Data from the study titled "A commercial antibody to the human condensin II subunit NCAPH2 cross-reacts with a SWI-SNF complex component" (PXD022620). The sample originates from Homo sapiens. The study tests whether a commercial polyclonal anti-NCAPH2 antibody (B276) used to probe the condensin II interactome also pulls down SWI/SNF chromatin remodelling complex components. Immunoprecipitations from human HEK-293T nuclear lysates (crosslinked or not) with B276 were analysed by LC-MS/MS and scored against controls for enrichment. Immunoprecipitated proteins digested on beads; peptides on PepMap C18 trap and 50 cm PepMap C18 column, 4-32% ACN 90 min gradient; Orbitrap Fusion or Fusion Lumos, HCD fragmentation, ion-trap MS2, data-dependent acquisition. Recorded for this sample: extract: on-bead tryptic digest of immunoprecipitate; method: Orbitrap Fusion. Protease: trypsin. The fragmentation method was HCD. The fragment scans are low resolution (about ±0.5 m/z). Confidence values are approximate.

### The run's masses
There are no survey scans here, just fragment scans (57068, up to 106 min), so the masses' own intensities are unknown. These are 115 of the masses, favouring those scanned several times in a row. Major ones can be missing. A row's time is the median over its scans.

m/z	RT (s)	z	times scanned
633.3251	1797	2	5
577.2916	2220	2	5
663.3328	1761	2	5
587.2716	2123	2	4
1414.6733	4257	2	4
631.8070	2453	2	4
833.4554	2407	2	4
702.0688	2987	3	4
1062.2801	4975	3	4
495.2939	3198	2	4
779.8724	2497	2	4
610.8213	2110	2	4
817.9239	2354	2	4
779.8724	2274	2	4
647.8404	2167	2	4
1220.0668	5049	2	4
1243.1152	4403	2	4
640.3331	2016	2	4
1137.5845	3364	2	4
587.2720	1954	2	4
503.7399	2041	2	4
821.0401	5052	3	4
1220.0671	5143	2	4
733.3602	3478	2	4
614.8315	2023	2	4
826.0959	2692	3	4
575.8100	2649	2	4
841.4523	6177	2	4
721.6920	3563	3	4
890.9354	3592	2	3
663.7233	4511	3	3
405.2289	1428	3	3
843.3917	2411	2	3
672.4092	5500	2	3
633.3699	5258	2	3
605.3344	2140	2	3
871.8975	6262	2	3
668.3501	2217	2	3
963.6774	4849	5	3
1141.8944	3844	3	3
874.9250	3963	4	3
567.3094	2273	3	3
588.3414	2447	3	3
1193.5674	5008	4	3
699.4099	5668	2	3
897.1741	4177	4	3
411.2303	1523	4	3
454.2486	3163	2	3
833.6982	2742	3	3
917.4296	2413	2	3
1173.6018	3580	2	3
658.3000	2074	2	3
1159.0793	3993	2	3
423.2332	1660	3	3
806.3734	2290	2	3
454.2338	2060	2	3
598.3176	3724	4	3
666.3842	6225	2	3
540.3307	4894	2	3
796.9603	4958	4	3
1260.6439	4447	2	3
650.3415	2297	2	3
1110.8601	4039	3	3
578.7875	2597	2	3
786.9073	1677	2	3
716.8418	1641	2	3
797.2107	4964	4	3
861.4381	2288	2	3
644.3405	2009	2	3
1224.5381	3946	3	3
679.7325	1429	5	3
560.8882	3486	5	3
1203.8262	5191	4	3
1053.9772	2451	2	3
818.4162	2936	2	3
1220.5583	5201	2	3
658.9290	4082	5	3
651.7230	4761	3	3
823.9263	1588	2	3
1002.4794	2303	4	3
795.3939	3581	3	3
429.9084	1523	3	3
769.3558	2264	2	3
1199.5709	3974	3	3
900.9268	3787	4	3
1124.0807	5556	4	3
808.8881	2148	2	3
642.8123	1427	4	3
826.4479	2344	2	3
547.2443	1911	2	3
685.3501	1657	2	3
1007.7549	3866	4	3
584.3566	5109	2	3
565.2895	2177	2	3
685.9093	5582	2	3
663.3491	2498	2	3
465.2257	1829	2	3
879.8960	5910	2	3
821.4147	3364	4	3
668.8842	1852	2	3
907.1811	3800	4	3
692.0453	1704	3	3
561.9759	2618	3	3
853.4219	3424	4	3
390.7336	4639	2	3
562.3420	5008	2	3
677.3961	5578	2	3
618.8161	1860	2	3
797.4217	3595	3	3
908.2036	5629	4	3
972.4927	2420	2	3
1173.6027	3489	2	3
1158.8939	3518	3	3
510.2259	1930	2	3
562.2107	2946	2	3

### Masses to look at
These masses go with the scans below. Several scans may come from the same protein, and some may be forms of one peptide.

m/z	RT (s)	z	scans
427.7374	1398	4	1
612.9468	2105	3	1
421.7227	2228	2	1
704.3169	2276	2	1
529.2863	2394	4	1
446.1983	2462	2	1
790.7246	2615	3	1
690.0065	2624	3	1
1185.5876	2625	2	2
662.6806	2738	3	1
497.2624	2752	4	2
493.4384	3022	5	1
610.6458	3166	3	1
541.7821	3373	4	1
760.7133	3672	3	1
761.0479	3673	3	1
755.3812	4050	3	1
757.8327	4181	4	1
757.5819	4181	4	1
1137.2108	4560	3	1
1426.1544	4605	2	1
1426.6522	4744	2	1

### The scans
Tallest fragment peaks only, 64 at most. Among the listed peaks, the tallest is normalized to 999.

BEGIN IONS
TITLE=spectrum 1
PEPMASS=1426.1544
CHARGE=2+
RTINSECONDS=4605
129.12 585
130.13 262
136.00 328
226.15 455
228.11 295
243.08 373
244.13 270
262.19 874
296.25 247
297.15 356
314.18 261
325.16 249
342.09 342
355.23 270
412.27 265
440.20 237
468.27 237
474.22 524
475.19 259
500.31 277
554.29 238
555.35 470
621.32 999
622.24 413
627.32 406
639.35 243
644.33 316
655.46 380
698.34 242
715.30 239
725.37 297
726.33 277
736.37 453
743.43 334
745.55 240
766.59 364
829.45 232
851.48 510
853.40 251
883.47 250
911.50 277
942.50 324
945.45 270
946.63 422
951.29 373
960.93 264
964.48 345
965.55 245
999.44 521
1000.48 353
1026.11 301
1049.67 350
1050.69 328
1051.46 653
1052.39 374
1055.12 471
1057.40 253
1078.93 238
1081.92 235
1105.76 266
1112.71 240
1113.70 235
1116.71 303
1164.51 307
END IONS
Matches:
1. ANGVASSGVPQEAENEFLSLDDFPDSR | 99%
Explained peaks:
262.19,y2
474.22,y4
621.32,y5
736.37,y6
851.48,y7
964.48,y8
1051.46,y9
1164.51,y10
942.50,y16(2+)
1055.12,y18(2+)
243.08,b3
342.09,b4
500.31,b6
644.33,b8
743.43,b9
226.15,b3-NH3
325.16,b4-NH3
627.32,b8-NH3
725.37,b9-H2O
314.18,a4
622.24,y5 13C
965.55,y8 13C
1052.39,y9 13C

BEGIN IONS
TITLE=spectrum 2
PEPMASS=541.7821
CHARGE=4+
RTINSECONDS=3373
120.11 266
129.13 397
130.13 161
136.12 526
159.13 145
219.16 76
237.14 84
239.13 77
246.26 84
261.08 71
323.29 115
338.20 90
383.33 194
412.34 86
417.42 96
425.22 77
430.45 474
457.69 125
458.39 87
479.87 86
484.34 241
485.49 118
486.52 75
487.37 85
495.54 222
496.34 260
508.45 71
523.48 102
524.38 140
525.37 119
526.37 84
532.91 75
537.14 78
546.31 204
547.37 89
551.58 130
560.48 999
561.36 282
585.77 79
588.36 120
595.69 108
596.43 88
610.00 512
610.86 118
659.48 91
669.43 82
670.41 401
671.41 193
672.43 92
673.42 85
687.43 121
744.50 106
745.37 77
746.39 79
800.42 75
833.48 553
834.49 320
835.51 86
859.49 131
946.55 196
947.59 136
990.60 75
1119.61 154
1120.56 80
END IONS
Matches:
1. RKGPSFADMEVLYWTHVK | 99%
Explained peaks:
246.26,y2
383.33,y3
484.34,y4
670.41,y5
833.48,y6
417.42,y6(2+)
946.55,y7
523.48,y8(2+)
746.39,y12(2+)
744.50,b7
859.49,b8
430.45,b8(2+)
990.60,b9
1119.61,b10
560.48,b10(2+)
610.00,b11(2+)
508.45,b5-H2O
129.13,a1 or y1-H2O
120.11,immonium F
136.12,immonium Y
159.13,immonium W
671.41,y5 13C
834.49,y6 13C
947.59,y7 13C
1120.56,b10 13C

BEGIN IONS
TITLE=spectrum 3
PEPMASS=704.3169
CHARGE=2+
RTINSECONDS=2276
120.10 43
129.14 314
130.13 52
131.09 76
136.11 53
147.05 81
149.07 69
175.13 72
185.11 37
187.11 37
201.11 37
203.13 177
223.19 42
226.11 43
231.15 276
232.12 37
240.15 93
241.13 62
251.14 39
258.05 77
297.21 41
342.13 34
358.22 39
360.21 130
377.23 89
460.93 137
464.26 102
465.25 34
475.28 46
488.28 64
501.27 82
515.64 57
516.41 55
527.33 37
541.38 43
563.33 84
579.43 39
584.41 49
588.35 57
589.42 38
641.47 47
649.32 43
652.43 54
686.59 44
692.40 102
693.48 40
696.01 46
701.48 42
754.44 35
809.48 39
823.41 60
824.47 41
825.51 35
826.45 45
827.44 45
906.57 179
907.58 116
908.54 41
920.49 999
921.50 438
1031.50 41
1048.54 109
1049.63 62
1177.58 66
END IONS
Matches:
1. TEEQPMEVSVCR | 90%
Explained peaks:
175.13,y1
377.23,y3
464.26,y4
563.33,y5
692.40,y6
823.41,y7
920.49,y8
460.93,y8(2+)
1048.54,y9
1177.58,y10
231.15,b2
360.21,b3
488.28,b4
342.13,b3-H2O
203.13,a2
465.25,y4 13C
693.48,y6 13C
824.47,y7 13C
921.50,y8 13C
1049.63,y9 13C

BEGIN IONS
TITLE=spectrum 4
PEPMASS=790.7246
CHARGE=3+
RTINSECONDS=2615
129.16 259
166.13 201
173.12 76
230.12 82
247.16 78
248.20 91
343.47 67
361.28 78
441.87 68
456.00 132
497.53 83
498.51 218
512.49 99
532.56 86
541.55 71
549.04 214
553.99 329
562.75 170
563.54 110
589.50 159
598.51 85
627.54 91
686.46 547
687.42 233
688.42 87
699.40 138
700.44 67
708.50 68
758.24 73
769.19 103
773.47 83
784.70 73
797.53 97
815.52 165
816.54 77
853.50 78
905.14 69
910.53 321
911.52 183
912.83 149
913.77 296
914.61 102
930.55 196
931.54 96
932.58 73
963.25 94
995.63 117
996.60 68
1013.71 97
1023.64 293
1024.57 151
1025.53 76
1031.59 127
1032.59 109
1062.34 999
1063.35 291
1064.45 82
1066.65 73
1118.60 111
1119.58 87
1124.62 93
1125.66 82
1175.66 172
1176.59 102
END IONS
Matches:
1. LGQERDPGGITAGSTDEPPMLTK | 99%
Explained peaks:
248.20,y2
361.28,y3
686.46,y6
815.52,y7
930.55,y8
1031.59,y9
1118.60,y10
1175.66,y11
699.40,b6
853.50,b8
910.53,b9
456.00,b9(2+)
1023.64,b10
512.49,b10(2+)
1124.62,b11
562.75,b11(2+)
598.51,b12(2+)
1062.34,b21(2+)
129.16,y1-H2O
797.53,y7-H2O
963.25,y19-H2O(2+)
553.99,b11-H2O(2+)
995.63,a10
589.50,y5 or b12-H2O(2+)
687.42,y6 13C
700.44,b6 13C
816.54,y7 13C
911.52,b9 13C
931.54,y8 13C
1024.57,b10 13C
1119.58,y10 13C
1125.66,b11 13C
1176.59,y11 13C

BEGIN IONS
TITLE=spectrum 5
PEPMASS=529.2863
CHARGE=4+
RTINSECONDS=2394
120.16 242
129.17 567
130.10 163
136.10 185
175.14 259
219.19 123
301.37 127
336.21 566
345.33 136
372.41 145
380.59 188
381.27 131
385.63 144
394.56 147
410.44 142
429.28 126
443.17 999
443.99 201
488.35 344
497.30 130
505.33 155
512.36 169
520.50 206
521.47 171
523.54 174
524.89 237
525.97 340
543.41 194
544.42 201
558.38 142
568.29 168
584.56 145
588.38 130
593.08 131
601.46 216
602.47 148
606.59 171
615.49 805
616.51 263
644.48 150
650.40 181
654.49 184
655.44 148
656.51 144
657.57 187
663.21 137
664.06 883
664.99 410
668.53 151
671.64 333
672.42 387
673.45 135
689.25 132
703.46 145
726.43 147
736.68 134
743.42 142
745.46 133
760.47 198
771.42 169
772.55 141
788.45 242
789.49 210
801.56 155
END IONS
Matches:
1. KGRPYSVPPCVEEALGQKR | 90%
Explained peaks:
175.14,y1
488.35,y4
601.46,y5
672.42,y6
801.56,y7
615.49,y11(2+)
664.06,y12(2+)
345.33,b6(2+)
788.45,b7
543.41,b10(2+)
593.08,b11(2+)
657.57,b12(2+)
771.42,b7-NH3
760.47,a7
443.17,y12(3+) or b8(2+)
136.10,immonium Y
673.45,y6 13C

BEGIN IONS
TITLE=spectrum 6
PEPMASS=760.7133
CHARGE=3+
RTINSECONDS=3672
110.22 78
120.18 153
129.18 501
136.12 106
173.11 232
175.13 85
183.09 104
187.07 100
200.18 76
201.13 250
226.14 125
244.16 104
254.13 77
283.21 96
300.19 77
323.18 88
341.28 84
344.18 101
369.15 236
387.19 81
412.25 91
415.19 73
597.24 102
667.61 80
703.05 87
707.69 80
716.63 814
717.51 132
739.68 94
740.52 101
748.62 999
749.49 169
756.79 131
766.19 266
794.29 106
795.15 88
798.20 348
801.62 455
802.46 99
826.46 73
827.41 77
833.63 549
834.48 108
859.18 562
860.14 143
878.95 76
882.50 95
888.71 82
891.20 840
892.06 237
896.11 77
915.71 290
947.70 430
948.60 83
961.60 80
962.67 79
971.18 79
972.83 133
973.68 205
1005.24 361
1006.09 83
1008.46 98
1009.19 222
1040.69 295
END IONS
Matches:
1. EAADLDAVPM[Oxidation]SLSYEELVRR | 99%
Explained peaks:
175.13,y1
801.62,y6
748.62,y12(2+)
798.20,y13(2+)
833.63,y14(2+)
891.20,y15(2+)
947.70,y16(2+)
1005.24,y17(2+)
1040.69,y18(2+)
201.13,b2
387.19,b4
882.50,b9
740.52,b14(2+)
183.09,b2-H2O
254.13,b3-H2O
369.15,b4-H2O
597.24,b6-H2O
173.11,a2
244.16,a3
136.12,immonium Y
802.46,y6 13C

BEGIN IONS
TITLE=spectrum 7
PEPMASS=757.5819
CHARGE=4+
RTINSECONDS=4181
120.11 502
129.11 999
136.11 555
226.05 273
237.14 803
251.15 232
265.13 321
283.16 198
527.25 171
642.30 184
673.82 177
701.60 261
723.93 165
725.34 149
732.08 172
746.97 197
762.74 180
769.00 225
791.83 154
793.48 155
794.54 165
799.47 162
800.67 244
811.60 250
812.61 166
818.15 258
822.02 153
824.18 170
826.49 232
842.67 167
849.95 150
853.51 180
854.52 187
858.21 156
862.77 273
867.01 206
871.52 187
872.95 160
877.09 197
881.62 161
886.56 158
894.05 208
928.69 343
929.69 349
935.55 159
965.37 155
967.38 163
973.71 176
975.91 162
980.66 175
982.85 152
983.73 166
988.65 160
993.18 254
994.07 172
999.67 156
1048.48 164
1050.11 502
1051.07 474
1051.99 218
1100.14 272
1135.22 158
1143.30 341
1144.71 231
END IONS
Matches:
1. TYADYESVNECMEGVCKMYEEHLKR | 90%
Explained peaks:
746.97,y12(2+)
877.09,y14(2+)
928.69,y15(2+)
993.18,y16(2+)
1050.11,y17(2+)
1143.30,y19(2+)
762.74,y19(3+)
265.13,b2
929.69,b8
793.48,y6-H2O
794.54,y6-NH3
725.34,b6-H2O
237.14,a2
811.60,y6 or y13(2+)
136.11,immonium Y

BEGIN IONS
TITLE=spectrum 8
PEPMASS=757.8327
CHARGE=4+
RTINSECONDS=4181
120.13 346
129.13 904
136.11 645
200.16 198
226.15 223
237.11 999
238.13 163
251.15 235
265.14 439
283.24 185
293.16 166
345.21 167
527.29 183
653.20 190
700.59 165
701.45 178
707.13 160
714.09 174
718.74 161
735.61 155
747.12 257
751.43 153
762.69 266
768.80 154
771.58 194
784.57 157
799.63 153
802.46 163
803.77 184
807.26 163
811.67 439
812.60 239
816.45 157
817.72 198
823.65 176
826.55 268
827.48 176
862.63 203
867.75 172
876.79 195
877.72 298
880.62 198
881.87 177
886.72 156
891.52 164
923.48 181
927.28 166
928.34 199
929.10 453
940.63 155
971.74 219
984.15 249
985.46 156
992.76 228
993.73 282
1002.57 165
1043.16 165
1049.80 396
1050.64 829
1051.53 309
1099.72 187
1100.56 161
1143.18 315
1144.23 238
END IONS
Matches:
1. TYADYESVNECMEGVCKMYEEHLKR selected as M+1 | 90%
Explained peaks:
747.12,y12(2+)
876.79,y14(2+)
928.34,y15(2+)
1049.80,y17(2+)
700.59,y17(3+)
1099.72,y18(2+)
1143.18,y19(2+)
762.69,y19(3+)
265.14,b2
237.11,a2
811.67,y13(2+) or y6
136.11,immonium Y

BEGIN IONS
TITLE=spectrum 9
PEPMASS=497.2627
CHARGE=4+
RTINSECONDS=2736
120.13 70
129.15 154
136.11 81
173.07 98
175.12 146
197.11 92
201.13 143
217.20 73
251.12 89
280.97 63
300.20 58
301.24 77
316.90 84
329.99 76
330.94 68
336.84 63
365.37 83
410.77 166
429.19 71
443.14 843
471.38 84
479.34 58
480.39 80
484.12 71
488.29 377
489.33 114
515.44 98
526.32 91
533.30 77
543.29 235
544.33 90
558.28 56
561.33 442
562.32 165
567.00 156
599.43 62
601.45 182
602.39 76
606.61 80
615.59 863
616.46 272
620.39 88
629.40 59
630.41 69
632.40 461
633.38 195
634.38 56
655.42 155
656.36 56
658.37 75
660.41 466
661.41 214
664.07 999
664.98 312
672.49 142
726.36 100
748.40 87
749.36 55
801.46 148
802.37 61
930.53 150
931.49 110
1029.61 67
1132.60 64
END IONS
Relative to scan 5, the neutral mass is about 128.09 Da lighter. Recurring here: that scan's y1, y4, y5, y6, y7, y11(2+) and y12(2+). Moved by the same mass, divided by the ion's charge: that scan's b7 to 660.41 (b6 here), b10(2+) to 479.34 (b9(2+) here).
Matches:
1. GRPYSVPPCVEEALGQKR | 90%
Explained peaks:
175.12,y1
488.29,y4
601.45,y5
301.24,y5(2+)
672.49,y6
336.84,y6(2+)
801.46,y7
930.53,y8
1029.61,y9
515.44,y9(2+)
1132.60,y10
567.00,y10(2+)
615.59,y11(2+)
410.77,y11(3+)
664.07,y12(2+)
443.14,y12(3+)
561.33,b5
660.41,b6
479.34,b9(2+)
197.11,b2-NH3
543.29,b5-H2O
533.30,a5
632.40,a6
136.11,immonium Y
489.33,y4 13C
562.32,b5 13C
602.39,y5 13C
661.41,b6 13C
802.37,y7 13C
931.49,y8 13C

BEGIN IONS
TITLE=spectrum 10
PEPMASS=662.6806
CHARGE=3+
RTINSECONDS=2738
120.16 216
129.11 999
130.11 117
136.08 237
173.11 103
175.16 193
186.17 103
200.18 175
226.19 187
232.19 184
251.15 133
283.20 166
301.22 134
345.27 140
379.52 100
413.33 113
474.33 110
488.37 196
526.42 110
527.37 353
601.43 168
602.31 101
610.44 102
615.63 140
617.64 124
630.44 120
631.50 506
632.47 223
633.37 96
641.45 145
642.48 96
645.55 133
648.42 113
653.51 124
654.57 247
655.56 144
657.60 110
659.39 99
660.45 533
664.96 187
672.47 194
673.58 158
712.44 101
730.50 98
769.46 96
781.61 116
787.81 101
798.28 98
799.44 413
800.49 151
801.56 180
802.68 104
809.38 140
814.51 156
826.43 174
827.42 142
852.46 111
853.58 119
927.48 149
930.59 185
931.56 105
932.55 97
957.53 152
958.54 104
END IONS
The same neutral mass as scan 9, at another charge and at about the same time. Recurring here: that scan's y1, y4, y5, y5(2+), y6, y7, y8 and y11(2+).
Matches:
1. GRPYSVPPCVEEALGQKR | 90%
Explained peaks:
175.16,y1
488.37,y4
601.43,y5
301.22,y5(2+)
672.47,y6
801.56,y7
930.59,y8
615.63,y11(2+)
474.33,b4
660.45,b6
957.53,b9
413.33,y3-H2O
186.17,a2
283.20,a3
136.08,immonium Y
802.68,y7 13C
931.56,y8 13C
958.54,b9 13C

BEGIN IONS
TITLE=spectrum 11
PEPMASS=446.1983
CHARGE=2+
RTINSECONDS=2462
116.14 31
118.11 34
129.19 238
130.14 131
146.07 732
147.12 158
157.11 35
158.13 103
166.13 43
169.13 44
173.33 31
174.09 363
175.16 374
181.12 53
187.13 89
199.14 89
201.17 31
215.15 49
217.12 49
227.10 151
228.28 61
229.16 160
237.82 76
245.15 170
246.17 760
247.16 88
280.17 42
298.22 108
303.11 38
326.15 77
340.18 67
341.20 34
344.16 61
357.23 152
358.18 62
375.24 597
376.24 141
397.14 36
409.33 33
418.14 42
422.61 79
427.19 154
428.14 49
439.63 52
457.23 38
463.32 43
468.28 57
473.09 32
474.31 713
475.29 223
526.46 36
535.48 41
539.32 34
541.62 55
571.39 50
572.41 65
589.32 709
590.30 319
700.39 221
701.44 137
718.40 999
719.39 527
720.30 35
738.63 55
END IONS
Matches:
1. [Acetyl]-MEDVEAR | 99%
Explained peaks:
175.16,y1
246.17,y2
375.24,y3
474.31,y4
589.32,y5
718.40,y6
174.09,b1
303.11,b2
418.14,b3
157.11,y1-H2O
158.13,y1-NH3
229.16,y2-NH3
357.23,y3-H2O
457.23,y4-NH3
571.39,y5-H2O
700.39,y6-H2O
146.07,a1
376.24,y3 13C
475.29,y4 13C
590.30,y5 13C
719.39,y6 13C

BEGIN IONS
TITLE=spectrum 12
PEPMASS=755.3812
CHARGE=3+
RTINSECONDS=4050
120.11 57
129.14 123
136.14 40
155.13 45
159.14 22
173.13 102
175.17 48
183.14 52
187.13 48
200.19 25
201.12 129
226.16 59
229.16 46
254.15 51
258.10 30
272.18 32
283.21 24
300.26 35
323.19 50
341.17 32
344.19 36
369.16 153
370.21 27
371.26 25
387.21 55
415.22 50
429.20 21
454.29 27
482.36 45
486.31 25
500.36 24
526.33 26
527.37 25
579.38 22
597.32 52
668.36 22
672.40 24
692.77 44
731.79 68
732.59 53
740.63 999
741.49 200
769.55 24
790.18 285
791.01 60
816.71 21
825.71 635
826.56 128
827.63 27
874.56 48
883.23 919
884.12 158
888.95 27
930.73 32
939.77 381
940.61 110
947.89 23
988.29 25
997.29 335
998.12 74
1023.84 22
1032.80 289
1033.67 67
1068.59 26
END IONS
Compared with scan 6, this peptide measures about 16.00 Da lighter. Shared peaks include that scan's b2, b4 and y1. Moved by the same mass, divided by the ion's charge: scan 6's y12(2+) to 740.63, y13(2+) to 790.18, y14(2+) to 825.71, y15(2+) to 883.23, y16(2+) to 939.77.
Matches:
1. EAADLDAVPMSLSYEELVRR | 99%
Explained peaks:
175.17,y1
672.40,y5
740.63,y12(2+)
790.18,y13(2+)
825.71,y14(2+)
883.23,y15(2+)
939.77,y16(2+)
997.29,y17(2+)
1032.80,y18(2+)
201.12,b2
387.21,b4
500.36,b5
183.14,b2-H2O
254.15,b3-H2O
369.16,b4-H2O
597.32,b6-H2O
668.36,b7-H2O
173.13,a2
136.14,immonium Y
370.21,b4-H2O 13C

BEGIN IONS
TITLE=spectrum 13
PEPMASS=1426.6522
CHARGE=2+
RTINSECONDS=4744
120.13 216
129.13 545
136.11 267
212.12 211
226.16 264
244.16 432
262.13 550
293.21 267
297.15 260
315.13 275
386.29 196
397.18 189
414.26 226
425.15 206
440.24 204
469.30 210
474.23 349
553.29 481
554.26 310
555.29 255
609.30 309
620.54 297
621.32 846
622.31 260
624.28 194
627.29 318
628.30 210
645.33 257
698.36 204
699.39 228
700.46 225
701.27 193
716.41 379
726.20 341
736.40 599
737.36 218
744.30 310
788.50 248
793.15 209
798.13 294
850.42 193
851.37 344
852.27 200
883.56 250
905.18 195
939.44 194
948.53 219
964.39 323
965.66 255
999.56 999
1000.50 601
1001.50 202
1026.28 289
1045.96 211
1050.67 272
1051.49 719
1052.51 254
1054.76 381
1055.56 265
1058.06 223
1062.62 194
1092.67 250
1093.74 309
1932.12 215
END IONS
Against scan 1, the neutral mass is about 1.00 Da heavier. Recurring here: scan 1's y2, y4, y5, y6, y7, y8 and y9.
Matches:
1. AN[Deamidated]GVASSGVPQEAENEFLSLDDFPDSR | 85%
Explained peaks:
262.13,y2
474.23,y4
621.32,y5
736.40,y6
851.37,y7
964.39,y8
1051.49,y9
244.16,b3
414.26,b5
645.33,b8
744.30,b9
1045.96,y18-H2O(2+)
226.16,b3-H2O
397.18,b5-NH3
627.29,b8-H2O
315.13,a4
386.29,a5
716.41,a9
120.13,immonium F
622.31,y5 13C
737.36,y6 13C
852.27,y7 13C
1052.51,y9 13C

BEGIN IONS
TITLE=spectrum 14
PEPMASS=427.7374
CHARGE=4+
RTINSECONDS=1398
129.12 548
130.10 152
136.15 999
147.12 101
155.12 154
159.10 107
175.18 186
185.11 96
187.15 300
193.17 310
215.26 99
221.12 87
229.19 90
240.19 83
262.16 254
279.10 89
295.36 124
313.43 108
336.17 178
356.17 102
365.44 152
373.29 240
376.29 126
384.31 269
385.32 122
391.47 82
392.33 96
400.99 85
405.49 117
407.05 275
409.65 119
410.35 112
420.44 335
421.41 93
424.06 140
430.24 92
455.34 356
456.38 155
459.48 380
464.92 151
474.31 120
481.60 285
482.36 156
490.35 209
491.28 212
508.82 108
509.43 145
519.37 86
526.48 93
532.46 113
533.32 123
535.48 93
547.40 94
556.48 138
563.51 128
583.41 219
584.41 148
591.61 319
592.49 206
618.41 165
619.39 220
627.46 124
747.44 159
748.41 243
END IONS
Matches:
1. DASVPLIDVTNLPTPR | 90%
Explained peaks:
175.18,y1
373.29,y3
187.15,b2
159.10,a2
563.51,y10(2+) or b11(2+)
583.41,y5 or b6

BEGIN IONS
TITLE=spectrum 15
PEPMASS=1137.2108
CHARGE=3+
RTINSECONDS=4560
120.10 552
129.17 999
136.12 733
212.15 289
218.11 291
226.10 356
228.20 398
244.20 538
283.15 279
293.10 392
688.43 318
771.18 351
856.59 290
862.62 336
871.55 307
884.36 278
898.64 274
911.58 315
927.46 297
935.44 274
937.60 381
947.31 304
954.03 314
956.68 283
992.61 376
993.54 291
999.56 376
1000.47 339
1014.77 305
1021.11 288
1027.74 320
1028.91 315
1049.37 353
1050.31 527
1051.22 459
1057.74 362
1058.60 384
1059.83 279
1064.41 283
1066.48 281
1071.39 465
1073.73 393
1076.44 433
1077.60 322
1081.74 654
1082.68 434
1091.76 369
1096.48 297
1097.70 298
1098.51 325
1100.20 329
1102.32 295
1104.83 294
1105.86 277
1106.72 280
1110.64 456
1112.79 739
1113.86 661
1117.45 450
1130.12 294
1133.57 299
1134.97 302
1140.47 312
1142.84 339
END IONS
Matches: unknown

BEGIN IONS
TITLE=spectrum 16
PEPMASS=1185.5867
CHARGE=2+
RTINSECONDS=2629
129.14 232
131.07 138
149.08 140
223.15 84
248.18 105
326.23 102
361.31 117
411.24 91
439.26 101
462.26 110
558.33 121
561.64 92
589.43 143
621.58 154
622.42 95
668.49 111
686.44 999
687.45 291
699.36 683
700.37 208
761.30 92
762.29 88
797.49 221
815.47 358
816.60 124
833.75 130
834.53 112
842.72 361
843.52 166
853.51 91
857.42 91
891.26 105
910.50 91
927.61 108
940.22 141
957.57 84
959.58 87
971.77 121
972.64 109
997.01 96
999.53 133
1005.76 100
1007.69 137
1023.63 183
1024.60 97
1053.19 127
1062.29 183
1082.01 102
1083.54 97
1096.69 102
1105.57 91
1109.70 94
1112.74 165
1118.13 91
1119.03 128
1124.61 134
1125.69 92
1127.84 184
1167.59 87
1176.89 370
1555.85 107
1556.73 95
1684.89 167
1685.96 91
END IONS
The same neutral mass as scan 4, at another charge and at about the same time. Shared peaks include that scan's b9, b10, b11, b21(2+), y2, y3, y6 and y7.
Matches:
1. LGQERDPGGITAGSTDEPPMLTK | 99%
Explained peaks:
248.18,y2
361.31,y3
589.43,y5
686.44,y6
815.47,y7
699.36,b6
853.51,b8
910.50,b9
1023.63,b10
1124.61,b11
1555.85,b16
1684.89,b17
842.72,b17(2+)
940.22,b19(2+)
1062.29,b21(2+)
1112.74,b22(2+)
129.14,y1-H2O
668.49,y6-H2O
797.49,y7-H2O
411.24,b4-NH3
1176.89,parent-H2O(2+)
687.45,y6 13C
700.37,b6 13C
816.60,y7 13C
1024.60,b10 13C
1125.69,b11 13C
1556.73,b16 13C
1685.96,b17 13C

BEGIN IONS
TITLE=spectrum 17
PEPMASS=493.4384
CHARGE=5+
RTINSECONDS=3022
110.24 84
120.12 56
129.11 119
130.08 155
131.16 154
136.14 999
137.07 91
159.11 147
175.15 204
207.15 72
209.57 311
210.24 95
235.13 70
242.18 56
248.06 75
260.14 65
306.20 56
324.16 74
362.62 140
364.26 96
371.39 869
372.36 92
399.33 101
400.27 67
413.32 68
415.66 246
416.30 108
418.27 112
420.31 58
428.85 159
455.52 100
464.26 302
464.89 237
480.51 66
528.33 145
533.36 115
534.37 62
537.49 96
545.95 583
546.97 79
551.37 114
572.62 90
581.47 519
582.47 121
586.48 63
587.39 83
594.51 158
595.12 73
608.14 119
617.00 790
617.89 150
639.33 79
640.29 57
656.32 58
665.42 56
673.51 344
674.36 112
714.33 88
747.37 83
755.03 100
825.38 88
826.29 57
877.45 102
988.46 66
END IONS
Matches:
1. LQDFHQWYLAAYADHADSRR | 99%
Explained peaks:
175.15,y1
418.27,y3
209.57,y3(2+)
533.36,y4
371.39,y6(2+)
428.85,y7(2+)
464.26,y8(2+)
545.95,y9(2+)
581.47,y10(2+)
617.00,y11(2+)
673.51,y12(2+)
755.03,y13(2+)
242.18,b2
587.39,y5-NH3
110.24,immonium H
120.12,immonium F
136.14,immonium Y
159.11,immonium W

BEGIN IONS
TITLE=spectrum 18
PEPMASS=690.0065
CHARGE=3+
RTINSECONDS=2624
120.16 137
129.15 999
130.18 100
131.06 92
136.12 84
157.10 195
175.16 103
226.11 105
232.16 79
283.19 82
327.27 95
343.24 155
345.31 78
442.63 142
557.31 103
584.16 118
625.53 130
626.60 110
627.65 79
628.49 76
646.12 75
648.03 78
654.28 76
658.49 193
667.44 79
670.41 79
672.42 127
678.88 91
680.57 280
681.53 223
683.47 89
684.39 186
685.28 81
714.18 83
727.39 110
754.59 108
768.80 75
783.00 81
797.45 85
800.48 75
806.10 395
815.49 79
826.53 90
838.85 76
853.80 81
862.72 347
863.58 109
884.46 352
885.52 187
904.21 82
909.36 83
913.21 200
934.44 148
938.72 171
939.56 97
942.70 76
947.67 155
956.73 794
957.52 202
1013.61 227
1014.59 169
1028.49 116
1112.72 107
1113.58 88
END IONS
Matches:
1. GVSTLCEEHVEPETTLPAR | 90%
Explained peaks:
175.16,y1
343.24,y3
557.31,y5
658.49,y6
884.46,y8
1013.61,y9
1112.72,y10
625.53,y11(2+)
754.59,y13(2+)
806.10,y14(2+)
862.72,y15(2+)
913.21,y16(2+)
956.73,y17(2+)
157.10,b2
345.31,b4
226.11,b3-H2O
327.27,b4-H2O
672.42,b7-H2O
938.72,b18-H2O(2+)
129.15,a2
947.67,b18(2+) or y17-H2O(2+)
684.39,parent-H2O(3+)
885.52,y8 13C
1014.59,y9 13C
1113.58,y10 13C

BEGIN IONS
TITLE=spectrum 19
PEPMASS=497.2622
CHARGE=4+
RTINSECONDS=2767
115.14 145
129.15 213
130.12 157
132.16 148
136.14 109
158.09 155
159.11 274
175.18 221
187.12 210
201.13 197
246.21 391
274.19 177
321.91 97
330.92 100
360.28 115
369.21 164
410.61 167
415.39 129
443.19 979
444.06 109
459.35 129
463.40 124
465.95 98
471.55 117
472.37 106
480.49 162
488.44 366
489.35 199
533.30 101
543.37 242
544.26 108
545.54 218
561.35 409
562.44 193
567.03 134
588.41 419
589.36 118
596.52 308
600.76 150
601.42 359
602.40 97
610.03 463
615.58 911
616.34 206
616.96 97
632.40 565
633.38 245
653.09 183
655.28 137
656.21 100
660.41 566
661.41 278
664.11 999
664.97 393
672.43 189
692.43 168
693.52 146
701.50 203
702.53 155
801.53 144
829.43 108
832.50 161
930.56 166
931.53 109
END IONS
The same neutral mass as scan 10, at another charge and at about the same time. Shared peaks include scan 10's b6, y1, y4, y5, y6, y7, y8 and y11(2+).
Matches:
1. GRPYSVPPCVEEALGQKR | 90%
Explained peaks:
175.18,y1
488.44,y4
601.42,y5
672.43,y6
801.53,y7
930.56,y8
465.95,y8(2+)
567.03,y10(2+)
615.58,y11(2+)
664.11,y12(2+)
443.19,y12(3+)
561.35,b5
660.41,b6
330.92,b6(2+)
158.09,y1-NH3
533.30,a5
632.40,a6
136.14,immonium Y
562.44,b5 13C
602.40,y5 13C
661.41,b6 13C
931.53,y8 13C

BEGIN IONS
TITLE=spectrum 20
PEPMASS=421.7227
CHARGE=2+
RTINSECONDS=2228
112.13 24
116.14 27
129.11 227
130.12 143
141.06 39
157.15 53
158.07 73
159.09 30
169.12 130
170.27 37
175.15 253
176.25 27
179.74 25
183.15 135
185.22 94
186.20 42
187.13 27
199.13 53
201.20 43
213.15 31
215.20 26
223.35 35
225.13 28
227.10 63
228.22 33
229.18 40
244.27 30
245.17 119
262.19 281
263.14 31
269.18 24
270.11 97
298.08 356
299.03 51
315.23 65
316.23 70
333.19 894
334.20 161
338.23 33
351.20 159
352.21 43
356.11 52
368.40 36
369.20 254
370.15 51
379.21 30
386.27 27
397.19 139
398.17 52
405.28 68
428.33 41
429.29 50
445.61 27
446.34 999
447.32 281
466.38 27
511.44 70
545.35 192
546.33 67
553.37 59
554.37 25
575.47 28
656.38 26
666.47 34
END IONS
Matches:
1. [Gln->pyro-Glu]-QGEVLASR | 99%
Explained peaks:
175.15,y1
262.19,y2
333.19,y3
446.34,y4
545.35,y5
112.13,b1
169.12,b2
298.08,b3
397.19,b4
157.15,y1-H2O
158.07,y1-NH3
245.17,y2-NH3
315.23,y3-H2O
428.33,y4-H2O
429.29,y4-NH3
656.38,y6-H2O
379.21,b4-H2O
141.06,a2
270.11,a3
369.20,a4
398.17,b4 13C
447.32,y4 13C
546.33,y5 13C

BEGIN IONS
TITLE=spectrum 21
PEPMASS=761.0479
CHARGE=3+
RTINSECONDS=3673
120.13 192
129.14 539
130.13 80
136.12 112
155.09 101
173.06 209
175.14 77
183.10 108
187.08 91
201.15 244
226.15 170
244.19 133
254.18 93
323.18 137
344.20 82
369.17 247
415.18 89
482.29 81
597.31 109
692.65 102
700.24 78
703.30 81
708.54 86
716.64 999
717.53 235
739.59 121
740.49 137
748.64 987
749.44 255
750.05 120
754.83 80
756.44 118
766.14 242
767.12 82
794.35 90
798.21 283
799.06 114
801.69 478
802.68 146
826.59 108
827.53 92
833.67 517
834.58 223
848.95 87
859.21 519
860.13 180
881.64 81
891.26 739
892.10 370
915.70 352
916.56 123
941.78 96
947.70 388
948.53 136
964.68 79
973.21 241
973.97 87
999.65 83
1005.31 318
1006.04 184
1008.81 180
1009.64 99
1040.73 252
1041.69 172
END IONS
Matches:
1. EAADLDAVPM[Oxidation]SLSYEELVRR selected as M+1 | 99%
Explained peaks:
175.14,y1
801.69,y6
964.68,y7
700.24,y11(2+)
748.64,y12(2+)
798.21,y13(2+)
833.67,y14(2+)
891.26,y15(2+)
947.70,y16(2+)
1005.31,y17(2+)
1040.73,y18(2+)
201.15,b2
740.49,b14(2+)
183.10,b2-H2O
254.18,b3-H2O
369.17,b4-H2O
482.29,b5-H2O
597.31,b6-H2O
173.06,a2
244.19,a3
754.83,parent-H2O(3+)
136.12,immonium Y
802.68,y6 13C

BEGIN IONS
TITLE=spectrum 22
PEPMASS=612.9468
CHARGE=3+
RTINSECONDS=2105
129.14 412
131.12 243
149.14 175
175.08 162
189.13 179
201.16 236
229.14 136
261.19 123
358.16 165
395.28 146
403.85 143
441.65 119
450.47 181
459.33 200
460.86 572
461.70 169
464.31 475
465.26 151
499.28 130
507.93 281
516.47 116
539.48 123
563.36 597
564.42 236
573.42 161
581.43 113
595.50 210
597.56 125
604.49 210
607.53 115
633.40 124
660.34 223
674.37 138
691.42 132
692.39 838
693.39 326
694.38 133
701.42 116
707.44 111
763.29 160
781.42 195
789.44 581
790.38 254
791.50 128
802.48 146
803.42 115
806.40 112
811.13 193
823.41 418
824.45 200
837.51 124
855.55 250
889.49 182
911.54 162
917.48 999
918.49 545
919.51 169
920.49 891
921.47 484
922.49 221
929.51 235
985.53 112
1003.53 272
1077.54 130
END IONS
Relative to scan 3, this peptide measures about 429.20 Da heavier. The peaks in common include scan 3's y1, y4, y5, y6, y7, y8 and y8(2+). Shifted by that mass: that scan's b2 to 660.34 (b6 here), b3 to 789.44 (b7 here), b4 to 917.48 (b8 here).
Matches:
1. DTGRTEEQPMEVSVCR | 90%
Explained peaks:
175.08,y1
464.31,y4
563.36,y5
692.39,y6
823.41,y7
920.49,y8
460.86,y8(2+)
811.13,y14(2+)
660.34,b6
789.44,b7
395.28,b7(2+)
917.48,b8
459.33,b8(2+)
507.93,b9(2+)
573.42,b10(2+)
261.19,y2-NH3
674.37,y6-H2O
806.40,y7-NH3
189.13,a2 or y3(2+)
465.26,y4 13C
564.42,y5 13C
693.39,y6 13C
790.38,b7 13C
824.45,y7 13C
918.49,b8 13C
921.47,y8 13C

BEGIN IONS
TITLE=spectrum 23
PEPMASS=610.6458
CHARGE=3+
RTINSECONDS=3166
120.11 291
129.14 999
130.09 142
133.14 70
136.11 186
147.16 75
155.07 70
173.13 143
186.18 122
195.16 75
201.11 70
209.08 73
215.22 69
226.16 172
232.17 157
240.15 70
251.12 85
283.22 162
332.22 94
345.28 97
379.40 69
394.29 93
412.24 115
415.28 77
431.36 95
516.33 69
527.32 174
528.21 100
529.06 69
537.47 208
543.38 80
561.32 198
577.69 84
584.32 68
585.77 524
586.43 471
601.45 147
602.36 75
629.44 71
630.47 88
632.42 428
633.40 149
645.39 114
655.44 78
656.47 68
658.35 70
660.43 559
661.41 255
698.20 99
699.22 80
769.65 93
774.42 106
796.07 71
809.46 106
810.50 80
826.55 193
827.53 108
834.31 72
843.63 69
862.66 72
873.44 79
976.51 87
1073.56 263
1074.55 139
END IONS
Against scan 19, this peptide measures about 156.10 Da lighter. Shared peaks include that scan's b5 and b6. Moved by the same mass, divided by the ion's charge: that scan's y4 to 332.22 (y3 here), y6 to 516.33 (y5 here), y7 to 645.39 (y6 here), y8 to 774.42 (y7 here), y11(2+) to 537.47 (y10(2+) here).
Matches:
1. GRPYSVPPCVEEALGQK | 90%
Explained peaks:
147.16,y1
332.22,y3
516.33,y5
645.39,y6
774.42,y7
873.44,y8
976.51,y9
1073.56,y10
537.47,y10(2+)
585.77,y11(2+)
561.32,b5
660.43,b6
379.40,b7(2+)
129.14,y1-H2O
543.38,b5-H2O
584.32,b11-H2O(2+)
769.65,b15-H2O(2+)
186.18,a2
283.22,a3
632.42,a6
136.11,immonium Y
661.41,b6 13C
1074.55,y10 13C

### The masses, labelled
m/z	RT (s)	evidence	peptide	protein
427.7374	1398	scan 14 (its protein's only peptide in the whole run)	DASVPLIDVTNLPTPR	EXOC4 (rests on one peptide)
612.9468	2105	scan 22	DTGRTEEQPMEVSVCR	NCAPH2
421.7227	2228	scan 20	[Gln->pyro-Glu]-QGEVLASR	NCAPH2
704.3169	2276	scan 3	TEEQPMEVSVCR	NCAPH2
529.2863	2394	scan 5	KGRPYSVPPCVEEALGQKR	NCAPH2
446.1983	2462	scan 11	[Acetyl]-MEDVEAR	NCAPH2
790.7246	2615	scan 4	LGQERDPGGITAGSTDEPPMLTK	BCL7C
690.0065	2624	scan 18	GVSTLCEEHVEPETTLPAR	KNOP1
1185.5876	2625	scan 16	LGQERDPGGITAGSTDEPPMLTK	BCL7C
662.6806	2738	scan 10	GRPYSVPPCVEEALGQKR	NCAPH2
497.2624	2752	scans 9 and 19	GRPYSVPPCVEEALGQKR	NCAPH2
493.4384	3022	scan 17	LQDFHQWYLAAYADHADSRR	NCAPH2
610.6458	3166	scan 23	GRPYSVPPCVEEALGQK	NCAPH2
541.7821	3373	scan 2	RKGPSFADMEVLYWTHVK	NCAPH2
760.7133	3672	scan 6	EAADLDAVPM[Oxidation]SLSYEELVRR	NCAPH2
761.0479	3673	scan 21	EAADLDAVPM[Oxidation]SLSYEELVRR selected as M+1	NCAPH2
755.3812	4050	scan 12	EAADLDAVPMSLSYEELVRR	NCAPH2
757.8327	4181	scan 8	TYADYESVNECMEGVCKMYEEHLKR selected as M+1	ERH
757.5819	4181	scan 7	TYADYESVNECMEGVCKMYEEHLKR	ERH
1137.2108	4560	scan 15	unknown	-
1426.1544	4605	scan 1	ANGVASSGVPQEAENEFLSLDDFPDSR	NCAPH2
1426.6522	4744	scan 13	AN[Deamidated]GVASSGVPQEAENEFLSLDDFPDSR	NCAPH2

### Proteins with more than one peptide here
- Scans 1, 2, 3, 5, 6, 9, 10, 11, 12, 13, 17, 19, 20, 21, 22 and 23: 11 peptides of Condensin-2 complex subunit H2 (NCAPH2, Q6IBW4). These scans cover residues 1-7, 102-128, 169-176, 216-231, 333-351, 359-378, 381-398 and 454-473 of its 605 residues.